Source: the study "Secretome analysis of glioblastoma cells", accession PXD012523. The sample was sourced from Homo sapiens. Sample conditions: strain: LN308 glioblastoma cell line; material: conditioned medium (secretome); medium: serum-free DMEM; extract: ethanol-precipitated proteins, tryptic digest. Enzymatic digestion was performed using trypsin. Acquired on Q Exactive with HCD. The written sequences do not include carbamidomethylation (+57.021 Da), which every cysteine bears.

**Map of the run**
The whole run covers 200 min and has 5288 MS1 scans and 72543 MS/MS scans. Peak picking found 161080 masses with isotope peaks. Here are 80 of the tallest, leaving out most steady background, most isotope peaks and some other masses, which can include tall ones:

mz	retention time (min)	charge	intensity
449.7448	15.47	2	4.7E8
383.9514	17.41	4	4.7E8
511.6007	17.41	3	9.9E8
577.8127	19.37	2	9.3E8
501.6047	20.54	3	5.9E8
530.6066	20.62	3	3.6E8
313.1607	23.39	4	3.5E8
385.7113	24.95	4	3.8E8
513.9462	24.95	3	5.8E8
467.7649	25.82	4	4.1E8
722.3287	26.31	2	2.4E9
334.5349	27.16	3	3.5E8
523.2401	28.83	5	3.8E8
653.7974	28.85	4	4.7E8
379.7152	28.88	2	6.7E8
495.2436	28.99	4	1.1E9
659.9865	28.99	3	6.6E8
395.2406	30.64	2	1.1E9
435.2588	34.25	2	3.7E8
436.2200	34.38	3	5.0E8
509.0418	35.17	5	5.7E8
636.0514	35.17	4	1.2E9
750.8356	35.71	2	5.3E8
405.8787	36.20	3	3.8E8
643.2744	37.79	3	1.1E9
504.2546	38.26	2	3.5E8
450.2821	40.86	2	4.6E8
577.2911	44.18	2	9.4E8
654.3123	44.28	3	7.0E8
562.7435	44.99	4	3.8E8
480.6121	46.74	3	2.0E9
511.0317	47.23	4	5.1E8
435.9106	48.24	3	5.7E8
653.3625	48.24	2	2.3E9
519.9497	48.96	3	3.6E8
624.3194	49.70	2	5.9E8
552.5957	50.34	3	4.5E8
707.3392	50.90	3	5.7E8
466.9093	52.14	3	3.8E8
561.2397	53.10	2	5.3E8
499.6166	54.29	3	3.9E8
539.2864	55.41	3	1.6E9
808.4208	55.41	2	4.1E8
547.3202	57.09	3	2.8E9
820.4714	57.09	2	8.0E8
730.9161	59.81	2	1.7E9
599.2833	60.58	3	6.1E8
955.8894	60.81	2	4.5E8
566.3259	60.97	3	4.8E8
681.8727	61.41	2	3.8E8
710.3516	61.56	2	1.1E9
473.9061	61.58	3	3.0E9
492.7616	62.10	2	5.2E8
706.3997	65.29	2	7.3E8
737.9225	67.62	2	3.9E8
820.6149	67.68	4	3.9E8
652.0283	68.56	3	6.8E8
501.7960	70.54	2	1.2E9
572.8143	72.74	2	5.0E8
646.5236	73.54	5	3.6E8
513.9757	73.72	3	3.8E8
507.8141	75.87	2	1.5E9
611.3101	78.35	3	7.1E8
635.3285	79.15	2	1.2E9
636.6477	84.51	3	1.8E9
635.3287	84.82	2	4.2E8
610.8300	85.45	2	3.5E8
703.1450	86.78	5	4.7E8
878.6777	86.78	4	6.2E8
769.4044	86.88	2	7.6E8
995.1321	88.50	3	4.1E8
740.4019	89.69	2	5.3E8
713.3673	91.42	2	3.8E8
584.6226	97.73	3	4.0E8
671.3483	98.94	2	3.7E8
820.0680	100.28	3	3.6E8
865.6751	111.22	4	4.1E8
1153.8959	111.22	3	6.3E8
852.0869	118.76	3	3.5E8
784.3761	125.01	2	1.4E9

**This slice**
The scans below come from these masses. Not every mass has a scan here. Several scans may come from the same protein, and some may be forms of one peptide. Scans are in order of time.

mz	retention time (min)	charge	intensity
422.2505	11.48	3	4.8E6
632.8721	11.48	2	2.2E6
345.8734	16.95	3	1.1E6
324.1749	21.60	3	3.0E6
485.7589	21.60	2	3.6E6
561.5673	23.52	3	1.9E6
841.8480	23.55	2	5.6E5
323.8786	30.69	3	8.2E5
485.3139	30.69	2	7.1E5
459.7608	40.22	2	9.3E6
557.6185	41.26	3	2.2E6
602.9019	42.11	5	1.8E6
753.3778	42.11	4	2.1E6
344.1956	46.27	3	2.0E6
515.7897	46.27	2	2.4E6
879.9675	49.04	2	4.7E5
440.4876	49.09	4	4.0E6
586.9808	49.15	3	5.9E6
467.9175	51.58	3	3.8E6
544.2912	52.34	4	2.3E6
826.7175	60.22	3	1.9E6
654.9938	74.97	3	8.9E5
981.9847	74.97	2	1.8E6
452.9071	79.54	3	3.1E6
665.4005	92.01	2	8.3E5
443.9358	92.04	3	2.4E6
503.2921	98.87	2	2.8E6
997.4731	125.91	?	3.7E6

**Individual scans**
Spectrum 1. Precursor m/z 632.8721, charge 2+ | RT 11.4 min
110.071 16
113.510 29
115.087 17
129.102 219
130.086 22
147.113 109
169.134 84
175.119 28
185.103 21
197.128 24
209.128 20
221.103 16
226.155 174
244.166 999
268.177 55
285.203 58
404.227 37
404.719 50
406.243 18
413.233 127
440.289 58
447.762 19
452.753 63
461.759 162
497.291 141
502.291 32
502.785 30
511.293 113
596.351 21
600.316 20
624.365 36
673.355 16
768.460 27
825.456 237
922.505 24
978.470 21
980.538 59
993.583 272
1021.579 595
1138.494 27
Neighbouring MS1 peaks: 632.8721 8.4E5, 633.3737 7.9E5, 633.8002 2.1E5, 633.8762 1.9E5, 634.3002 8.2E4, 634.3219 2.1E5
Match: KRPDVTQPVPK, probability 0.99
Marked peaks:
ion	m/z
y1	147.113
y2	244.166
y4	440.289
y7	768.460
y9	980.538
b2	285.203
b5	596.351
b7	825.456
b7++	413.233
b8	922.505
b8++	461.759
b9	1021.579
b9++	511.293
y1-H2O	129.102
y1-NH3	130.086
y2-H2O	226.155
b2-NH3	268.177
b7-H2O++	404.227
b7-NH3++	404.719
b8-H2O++	452.753
b9-H2O++	502.291
b9-NH3++	502.785
a9	993.583
prec-NH3++	624.365
internal-PV-CO	169.134
internal-PV	197.128

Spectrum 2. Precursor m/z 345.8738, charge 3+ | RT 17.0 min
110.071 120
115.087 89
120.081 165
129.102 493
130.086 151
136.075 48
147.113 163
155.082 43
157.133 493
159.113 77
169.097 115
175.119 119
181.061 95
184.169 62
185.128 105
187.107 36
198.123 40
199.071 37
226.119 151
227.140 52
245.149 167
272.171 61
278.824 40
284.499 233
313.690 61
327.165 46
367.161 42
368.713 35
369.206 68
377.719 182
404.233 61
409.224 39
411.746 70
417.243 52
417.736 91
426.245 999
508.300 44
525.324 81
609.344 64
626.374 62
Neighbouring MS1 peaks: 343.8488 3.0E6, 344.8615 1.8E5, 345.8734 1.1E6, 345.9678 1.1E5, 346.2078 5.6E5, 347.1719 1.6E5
Match: ALPQTPRPR, probability 0.99
Marked peaks:
ion	m/z
y1	175.119
y2	272.171
y4	525.324
y5	626.374
y5++	313.690
y6++	377.719
y7++	426.245
y7+++	284.499
b2	185.128
y4-NH3	508.300
y5-NH3	609.344
y6-H2O++	368.713
y6-NH3++	369.206
y7-H2O++	417.243
y7-NH3++	417.736
a2	157.133
internal-PQ-CO	198.123
internal-PQ	226.119
internal-PQT	327.165

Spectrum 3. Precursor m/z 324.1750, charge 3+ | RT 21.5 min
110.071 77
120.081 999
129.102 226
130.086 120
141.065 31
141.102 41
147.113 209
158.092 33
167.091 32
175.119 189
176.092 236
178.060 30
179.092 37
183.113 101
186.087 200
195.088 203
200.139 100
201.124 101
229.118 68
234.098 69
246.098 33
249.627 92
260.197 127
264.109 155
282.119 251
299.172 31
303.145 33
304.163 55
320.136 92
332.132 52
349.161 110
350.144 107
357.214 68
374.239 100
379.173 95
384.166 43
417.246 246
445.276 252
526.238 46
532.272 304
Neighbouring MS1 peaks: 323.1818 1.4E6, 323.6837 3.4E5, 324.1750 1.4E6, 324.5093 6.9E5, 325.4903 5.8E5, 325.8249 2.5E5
Match: GHSPFANLK, probability 0.99
Marked peaks:
ion	m/z
y1	147.113
y2	260.197
y3	374.239
y4	445.276
b2	195.088
b3	282.119
b4	379.173
b5	526.238
y1-H2O	129.102
y1-NH3	130.086
y3-NH3	357.214
b3-H2O	264.109
a2	167.091
internal-AN-CO	158.092
internal-AN	186.087
internal-ANL	299.172
imm H	110.071
imm F	120.081

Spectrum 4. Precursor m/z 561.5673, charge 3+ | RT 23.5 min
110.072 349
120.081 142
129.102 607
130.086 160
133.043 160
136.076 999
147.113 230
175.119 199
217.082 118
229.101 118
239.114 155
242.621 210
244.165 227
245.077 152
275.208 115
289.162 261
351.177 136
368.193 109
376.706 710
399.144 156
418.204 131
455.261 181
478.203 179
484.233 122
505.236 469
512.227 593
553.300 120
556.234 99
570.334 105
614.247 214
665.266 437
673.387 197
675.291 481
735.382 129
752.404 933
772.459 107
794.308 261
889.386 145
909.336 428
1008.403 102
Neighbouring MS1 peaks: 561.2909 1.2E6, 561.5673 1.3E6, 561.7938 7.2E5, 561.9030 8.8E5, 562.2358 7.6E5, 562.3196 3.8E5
Match: HTCIYVDECSENR, probability 0.99
Marked peaks:
ion	m/z
y1	175.119
y2	289.162
y3	418.204
y4	505.236
y5	665.266
y6	794.308
y7	909.336
y8	1008.403
b2	239.114
b3	399.144
b4	512.227
b5	675.291
b7	889.386
a4	484.233
internal-SE	217.082
internal-DE	245.077
imm H	110.072
imm C(cam)	133.043
imm Y	136.076

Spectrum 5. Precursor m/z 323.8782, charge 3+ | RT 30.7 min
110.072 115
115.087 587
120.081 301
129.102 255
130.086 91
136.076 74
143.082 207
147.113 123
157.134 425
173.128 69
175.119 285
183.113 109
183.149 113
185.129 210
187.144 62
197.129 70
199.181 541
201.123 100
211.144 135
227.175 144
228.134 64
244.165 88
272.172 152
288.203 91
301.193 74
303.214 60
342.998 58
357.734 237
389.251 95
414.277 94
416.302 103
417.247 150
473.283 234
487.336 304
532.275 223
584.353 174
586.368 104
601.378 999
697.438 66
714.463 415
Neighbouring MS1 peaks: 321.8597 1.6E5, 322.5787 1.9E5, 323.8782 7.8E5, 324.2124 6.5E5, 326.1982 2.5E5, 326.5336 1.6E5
Match: AALLNAIRK, probability 0.99
Marked peaks:
ion	m/z
y1	147.113
y2	303.214
y3	416.302
y4	487.336
y5	601.378
y5++	301.193
y6	714.463
y6++	357.734
y7++	414.277
b2	143.082
y1-H2O	129.102
y1-NH3	130.086
y5-NH3	584.353
y6-NH3	697.438
a2	115.087
internal-AL-CO	157.134
internal-AL	185.129
internal-LL-CO	199.181
internal-LL	227.175
internal-LN	228.134

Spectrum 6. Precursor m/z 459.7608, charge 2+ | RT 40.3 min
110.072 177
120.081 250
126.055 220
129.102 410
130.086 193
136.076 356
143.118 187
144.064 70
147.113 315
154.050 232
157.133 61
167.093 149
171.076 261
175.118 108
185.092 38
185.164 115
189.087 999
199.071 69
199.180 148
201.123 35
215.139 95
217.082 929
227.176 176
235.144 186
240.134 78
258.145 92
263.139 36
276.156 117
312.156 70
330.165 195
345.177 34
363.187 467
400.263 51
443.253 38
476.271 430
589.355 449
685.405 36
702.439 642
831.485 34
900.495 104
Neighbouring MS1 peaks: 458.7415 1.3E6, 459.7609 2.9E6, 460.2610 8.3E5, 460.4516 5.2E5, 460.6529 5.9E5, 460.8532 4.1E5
Match: SELLLSEK, probability 0.99
Marked peaks:
ion	m/z
y1	147.113
y2	276.156
y3	363.187
y4	476.271
y5	589.355
y6	702.439
y7	831.485
b2	217.082
b3	330.165
b4	443.253
y1-H2O	129.102
y1-NH3	130.086
y2-H2O	258.145
y3-H2O	345.177
b2-H2O	199.071
b3-H2O	312.156
a2	189.087
internal-LL-CO	199.180
internal-LS	201.123
internal-LL	227.176

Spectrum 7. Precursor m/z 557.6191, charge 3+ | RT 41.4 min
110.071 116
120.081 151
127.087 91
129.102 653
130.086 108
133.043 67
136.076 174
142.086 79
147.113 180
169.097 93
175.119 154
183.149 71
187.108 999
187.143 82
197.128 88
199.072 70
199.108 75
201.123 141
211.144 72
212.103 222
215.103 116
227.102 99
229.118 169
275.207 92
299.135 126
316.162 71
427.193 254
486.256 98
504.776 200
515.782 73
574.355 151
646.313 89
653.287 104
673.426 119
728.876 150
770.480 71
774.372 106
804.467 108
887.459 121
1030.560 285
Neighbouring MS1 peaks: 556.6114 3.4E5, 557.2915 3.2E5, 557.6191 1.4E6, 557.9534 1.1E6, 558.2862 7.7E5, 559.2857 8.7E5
Match: DVPNSQPEMVEAVKK, probability 0.99
Marked peaks:
ion	m/z
y1	147.113
y2	275.207
y5	574.355
y6	673.426
y7	804.467
y9	1030.560
y9++	515.782
y13++	728.876
y13+++	486.256
b2	215.103
y1-H2O	129.102
y1-NH3	130.086
a2	187.108
internal-PNS	299.135
internal-PNSQ	427.193
internal-PNSQPE	653.287

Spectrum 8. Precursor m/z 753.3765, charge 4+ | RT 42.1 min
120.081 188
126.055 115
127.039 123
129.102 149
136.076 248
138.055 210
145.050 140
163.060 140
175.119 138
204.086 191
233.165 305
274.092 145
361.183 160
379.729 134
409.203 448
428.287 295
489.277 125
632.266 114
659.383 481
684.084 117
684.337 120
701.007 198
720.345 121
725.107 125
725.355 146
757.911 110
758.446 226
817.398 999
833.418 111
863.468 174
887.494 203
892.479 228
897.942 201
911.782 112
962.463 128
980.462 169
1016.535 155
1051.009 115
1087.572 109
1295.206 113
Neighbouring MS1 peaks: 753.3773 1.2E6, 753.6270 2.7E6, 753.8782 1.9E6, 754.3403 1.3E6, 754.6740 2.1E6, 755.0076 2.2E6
Match: LFQQQKHPQGSLDTGEEAEEVGLKGER, probability 0.90
Marked peaks:
ion	m/z
y1	175.119
y3	361.183
y4	489.277
y6	659.383
y7	758.446
y7++	379.729
y8	887.494
y9	1016.535
y10	1087.572
y20++	1051.009
y20+++	701.007
y26++++	725.107
b15++	833.418
b16++	897.942
b17++	962.463
b7-H2O	892.479
a2	233.165
imm F	120.081
y26++++ isotope	725.355

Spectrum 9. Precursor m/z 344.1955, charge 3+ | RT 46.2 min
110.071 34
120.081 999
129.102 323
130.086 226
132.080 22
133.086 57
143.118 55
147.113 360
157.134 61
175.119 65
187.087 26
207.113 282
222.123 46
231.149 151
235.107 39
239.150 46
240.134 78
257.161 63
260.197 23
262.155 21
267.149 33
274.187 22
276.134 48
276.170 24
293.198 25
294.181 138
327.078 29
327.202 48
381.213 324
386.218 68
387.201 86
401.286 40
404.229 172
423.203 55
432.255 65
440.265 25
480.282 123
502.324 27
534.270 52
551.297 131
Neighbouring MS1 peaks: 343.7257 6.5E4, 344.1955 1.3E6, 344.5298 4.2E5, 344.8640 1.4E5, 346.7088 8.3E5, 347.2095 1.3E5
Match: KQFFVSFK, probability 0.99
Marked peaks:
ion	m/z
y1	147.113
y2	294.181
y3	381.213
y4	480.282
b2	257.161
b3	404.229
b4	551.297
y1-H2O	129.102
y1-NH3	130.086
y2-H2O	276.170
b2-H2O	239.150
b2-NH3	240.134
b2-H2O++	120.081
b3-H2O	386.218
b3-NH3	387.201
b4-NH3	534.270
b4-H2O++	267.149
internal-SF-CO	207.113
internal-SF	235.107
internal-QF	276.134
internal-QFF	423.203

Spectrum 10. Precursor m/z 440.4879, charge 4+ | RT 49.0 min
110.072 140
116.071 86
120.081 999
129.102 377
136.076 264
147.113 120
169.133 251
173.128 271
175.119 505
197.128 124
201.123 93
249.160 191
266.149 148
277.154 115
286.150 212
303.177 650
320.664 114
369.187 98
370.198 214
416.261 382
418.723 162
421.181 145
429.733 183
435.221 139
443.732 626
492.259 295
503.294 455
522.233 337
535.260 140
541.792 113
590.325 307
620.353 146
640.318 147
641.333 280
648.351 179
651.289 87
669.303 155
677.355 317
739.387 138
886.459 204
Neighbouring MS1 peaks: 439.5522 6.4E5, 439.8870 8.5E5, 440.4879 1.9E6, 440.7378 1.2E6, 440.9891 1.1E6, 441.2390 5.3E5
Match: KSTWHVFPVSSSIQR, probability 0.99
Marked peaks:
ion	m/z
y1	175.119
y2	303.177
y3	416.261
y4	503.294
y5	590.325
y6	677.355
b5	640.318
b5++	320.664
b6	739.387
b6++	370.198
b7	886.459
b7++	443.732
b8++	492.259
b9++	541.792
y2-NH3	286.150
b7-NH3++	435.221
internal-PV-CO	169.133
internal-SI-CO	173.128
internal-PV	197.128
internal-SI	201.123
imm H	110.072
imm F	120.081

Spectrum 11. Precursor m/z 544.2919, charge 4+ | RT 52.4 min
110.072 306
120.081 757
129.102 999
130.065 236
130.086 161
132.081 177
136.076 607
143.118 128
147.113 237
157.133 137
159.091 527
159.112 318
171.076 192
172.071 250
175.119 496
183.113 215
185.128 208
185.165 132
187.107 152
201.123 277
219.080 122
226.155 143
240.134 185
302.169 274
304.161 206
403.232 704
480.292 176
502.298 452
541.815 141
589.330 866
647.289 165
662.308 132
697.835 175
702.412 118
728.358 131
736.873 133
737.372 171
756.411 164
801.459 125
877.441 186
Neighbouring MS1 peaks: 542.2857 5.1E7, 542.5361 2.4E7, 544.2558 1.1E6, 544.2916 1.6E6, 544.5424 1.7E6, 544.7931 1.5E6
Match: KTLHFEISKEGSDLSVVER, probability 0.90
Marked peaks:
ion	m/z
y1	175.119
y2	304.161
y3	403.232
y4	502.298
y5	589.330
y6	702.412
b4	480.292
b6	756.411
b13++	736.873
b13-NH3++	728.358
imm H	110.072
imm F	120.081
b13++ isotope	737.372

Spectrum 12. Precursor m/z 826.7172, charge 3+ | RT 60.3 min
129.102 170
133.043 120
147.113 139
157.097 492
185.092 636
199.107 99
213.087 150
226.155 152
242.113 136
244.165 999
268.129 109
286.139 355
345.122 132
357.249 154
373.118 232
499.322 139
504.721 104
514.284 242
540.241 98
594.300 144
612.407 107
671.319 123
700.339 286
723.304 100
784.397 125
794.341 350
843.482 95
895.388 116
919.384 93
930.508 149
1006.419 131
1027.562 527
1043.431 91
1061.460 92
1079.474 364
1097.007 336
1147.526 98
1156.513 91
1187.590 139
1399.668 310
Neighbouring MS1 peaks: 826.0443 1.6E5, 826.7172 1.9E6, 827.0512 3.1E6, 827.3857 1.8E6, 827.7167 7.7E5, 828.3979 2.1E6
Match: SPTPGSEGHSAAPDCPSCALAALPK, probability 0.99
Marked peaks:
ion	m/z
y1	147.113
y2	244.165
y3	357.249
y5	499.322
y6	612.407
y8	843.482
y9	930.508
y10	1027.562
y10++	514.284
y11	1187.590
y11++	594.300
y13	1399.668
y13++	700.339
y22++	1097.007
y23++	1147.526
b2	185.092
b3	286.139
b11++	504.721
b12	1079.474
b12++	540.241
b22++	1061.460
y1-H2O	129.102
y2-H2O	226.155
b3-H2O	268.129
b10-H2O	919.384
a2	157.097
internal-PT	199.107
internal-PD	213.087
internal-PGS	242.113
internal-CPS	345.122
internal-PDC	373.118
imm C(cam)	133.043

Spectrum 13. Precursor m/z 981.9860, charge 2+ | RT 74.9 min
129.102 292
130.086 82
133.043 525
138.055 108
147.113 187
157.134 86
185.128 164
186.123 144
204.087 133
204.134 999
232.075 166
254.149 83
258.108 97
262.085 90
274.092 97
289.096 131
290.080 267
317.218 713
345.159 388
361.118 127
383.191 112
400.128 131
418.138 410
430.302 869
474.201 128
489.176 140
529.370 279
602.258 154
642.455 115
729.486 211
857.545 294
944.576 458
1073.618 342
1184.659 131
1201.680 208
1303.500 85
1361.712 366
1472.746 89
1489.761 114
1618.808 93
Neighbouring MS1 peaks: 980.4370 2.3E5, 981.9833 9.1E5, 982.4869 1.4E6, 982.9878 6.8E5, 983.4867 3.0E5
Match: IACEQCQESGASLVLLGK, probability 0.99
Marked peaks:
ion	m/z
y1	147.113
y2	204.134
y3	317.218
y4	430.302
y5	529.370
y6	642.455
y7	729.486
y9	857.545
y10	944.576
y11	1073.618
y12	1201.680
y13	1361.712
y14	1489.761
y15	1618.808
b2	185.128
b3	345.159
b4	474.201
b5	602.258
y1-H2O	129.102
y1-NH3	130.086
y2-H2O	186.123
y12-NH3	1184.659
y14-NH3	1472.746
b12-H2O	1303.500
a2	157.134
internal-AC	232.075
internal-EQ	258.108
internal-CE-CO	262.085
internal-QC	289.096
internal-CE	290.080
internal-ACE	361.118
internal-CEQ-H2O	400.128
internal-CEQ	418.138
internal-ACEQ	489.176
imm C(cam)	133.043

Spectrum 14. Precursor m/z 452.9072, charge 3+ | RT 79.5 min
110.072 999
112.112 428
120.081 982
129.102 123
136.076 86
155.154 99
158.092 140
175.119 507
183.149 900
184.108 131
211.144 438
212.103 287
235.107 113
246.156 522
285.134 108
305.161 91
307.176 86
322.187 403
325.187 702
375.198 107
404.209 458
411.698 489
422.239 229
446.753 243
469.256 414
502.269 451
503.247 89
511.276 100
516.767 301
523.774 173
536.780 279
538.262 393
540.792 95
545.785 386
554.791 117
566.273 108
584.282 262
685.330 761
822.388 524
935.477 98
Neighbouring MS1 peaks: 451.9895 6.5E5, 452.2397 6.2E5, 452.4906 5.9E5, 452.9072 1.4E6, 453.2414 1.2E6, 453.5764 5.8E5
Match: [Delta:H(2)C(2)]-LANPLHFYEAR, probability 0.90
Marked peaks:
ion	m/z
y1	175.119
y2	246.156
y3	375.198
y4	538.262
y5	685.330
y6	822.388
y6++	411.698
y7	935.477
y8++	516.767
b2	211.144
b3	325.187
b4	422.239
y1-NH3	158.092
b3-H2O	307.176
a1	112.112
a2	183.149
internal-NP-CO	184.108
internal-NP	212.103
internal-HF	285.134
imm H	110.072
imm F	120.081
imm Y	136.076

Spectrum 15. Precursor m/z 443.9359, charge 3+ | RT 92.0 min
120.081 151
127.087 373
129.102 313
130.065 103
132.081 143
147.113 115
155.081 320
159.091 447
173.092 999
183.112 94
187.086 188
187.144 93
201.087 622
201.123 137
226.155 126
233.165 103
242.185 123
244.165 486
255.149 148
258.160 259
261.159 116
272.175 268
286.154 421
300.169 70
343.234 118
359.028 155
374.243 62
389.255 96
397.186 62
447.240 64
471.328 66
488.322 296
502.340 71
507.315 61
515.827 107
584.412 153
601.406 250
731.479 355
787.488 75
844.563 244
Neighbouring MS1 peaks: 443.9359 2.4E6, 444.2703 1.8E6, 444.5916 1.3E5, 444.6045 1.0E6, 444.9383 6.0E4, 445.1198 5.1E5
Match: AEVWLFLKVPK, probability 0.99
Marked peaks:
ion	m/z
y1	147.113
y2	244.165
y3	343.234
y4	471.328
y5	584.412
y6	731.479
y7	844.563
y8++	515.827
b2	201.087
y1-H2O	129.102
y2-H2O	226.155
y8-NH3++	507.315
a2	173.092
internal-LF-CO	233.165
internal-LK	242.185
internal-VW-CO	258.160
internal-LF	261.159
internal-WL-CO	272.175
internal-VW	286.154
internal-WL	300.169
internal-LFL	374.243
internal-FLK	389.255
internal-WLF	447.240
internal-FLKV	488.322
internal-LFLK	502.340
imm F	120.081
imm W	159.091

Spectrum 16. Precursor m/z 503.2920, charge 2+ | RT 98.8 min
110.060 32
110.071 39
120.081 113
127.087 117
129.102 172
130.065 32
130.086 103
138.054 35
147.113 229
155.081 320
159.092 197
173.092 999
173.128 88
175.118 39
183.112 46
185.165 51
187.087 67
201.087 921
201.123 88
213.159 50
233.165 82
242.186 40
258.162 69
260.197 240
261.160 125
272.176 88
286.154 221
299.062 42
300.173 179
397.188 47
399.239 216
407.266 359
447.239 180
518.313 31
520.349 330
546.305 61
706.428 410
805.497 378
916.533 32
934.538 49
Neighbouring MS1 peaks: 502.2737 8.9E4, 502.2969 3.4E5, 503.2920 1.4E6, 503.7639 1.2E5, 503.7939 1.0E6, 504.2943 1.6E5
Compared with scan 15, the neutral mass is about 324.22 Da lighter. Recurring here: scan 15's b2 and y1. Shifted by that mass: scan 15's y5 to 260.197 (y2 here), y6 to 407.266 (y3 here), y7 to 520.349 (y4 here).
Match: AEVWLFLK, probability 0.99
Marked peaks:
ion	m/z
y1	147.113
y2	260.197
y3	407.266
y4	520.349
y5	706.428
y6	805.497
y7	934.538
b2	201.087
y1-H2O	129.102
y1-NH3	130.086
y2-H2O	242.186
y7-H2O	916.533
a2	173.092
internal-LF-CO	233.165
internal-VW-CO	258.162
internal-LF	261.160
internal-VW	286.154
internal-VWL	399.239
internal-WLF	447.239
internal-VWLF	546.305
imm F	120.081
imm W	159.092

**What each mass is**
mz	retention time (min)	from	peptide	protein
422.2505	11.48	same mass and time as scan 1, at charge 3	KRPDVTQPVPK	INHBA
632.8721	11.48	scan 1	KRPDVTQPVPK	INHBA
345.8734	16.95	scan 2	ALPQTPRPR	SRRM2
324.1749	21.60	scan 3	GHSPFANLK	INHBA
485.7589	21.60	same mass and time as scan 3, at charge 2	GHSPFANLK	INHBA
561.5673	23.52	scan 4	HTCIYVDECSENR	a variant or close relative of NID2
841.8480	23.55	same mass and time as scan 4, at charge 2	HTCIYVDECSENR	a variant or close relative of NID2
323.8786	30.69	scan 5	AALLNAIRK	INHBA
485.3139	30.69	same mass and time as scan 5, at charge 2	AALLNAIRK	INHBA
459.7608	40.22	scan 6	SELLLSEK	INHBA
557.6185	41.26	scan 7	DVPNSQPEMVEAVKK	INHBA
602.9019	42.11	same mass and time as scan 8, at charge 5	LFQQQKHPQGSLDTGEEAEEVGLKGER	INHBA
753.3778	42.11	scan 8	LFQQQKHPQGSLDTGEEAEEVGLKGER	INHBA
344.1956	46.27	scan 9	KQFFVSFK	INHBA
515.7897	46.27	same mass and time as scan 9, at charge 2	KQFFVSFK	INHBA
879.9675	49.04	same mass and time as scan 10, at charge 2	KSTWHVFPVSSSIQR	INHBA
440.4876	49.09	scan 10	KSTWHVFPVSSSIQR	INHBA
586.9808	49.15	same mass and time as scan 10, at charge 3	KSTWHVFPVSSSIQR	INHBA
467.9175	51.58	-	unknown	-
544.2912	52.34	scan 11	KTLHFEISKEGSDLSVVER	INHBA
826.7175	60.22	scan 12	SPTPGSEGHSAAPDCPSCALAALPK	INHBA
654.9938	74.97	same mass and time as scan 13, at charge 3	IACEQCQESGASLVLLGK	INHBA
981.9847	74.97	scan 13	IACEQCQESGASLVLLGK	INHBA
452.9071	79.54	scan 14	[Delta:H(2)C(2)]-LANPLHFYEAR	NID2
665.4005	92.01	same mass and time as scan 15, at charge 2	AEVWLFLKVPK	INHBA
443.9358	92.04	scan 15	AEVWLFLKVPK	INHBA
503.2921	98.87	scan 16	AEVWLFLK	INHBA
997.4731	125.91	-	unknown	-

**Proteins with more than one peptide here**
- Scans 1, 3, 5, 6, 7, 8, 9, 10, 11, 12, 13, 15 and 16: 13 peptides of Inhibin beta A chain (INHBA, P08476). These scans cover residues 21-60, 70-89, 134-163, 175-209, 215-229, 242-259, 324-331 and 380-388 of its 426 residues.
- Scans 4 and 14: 2 peptides of Nidogen-2 (NID2, Q14112) or of its close relatives.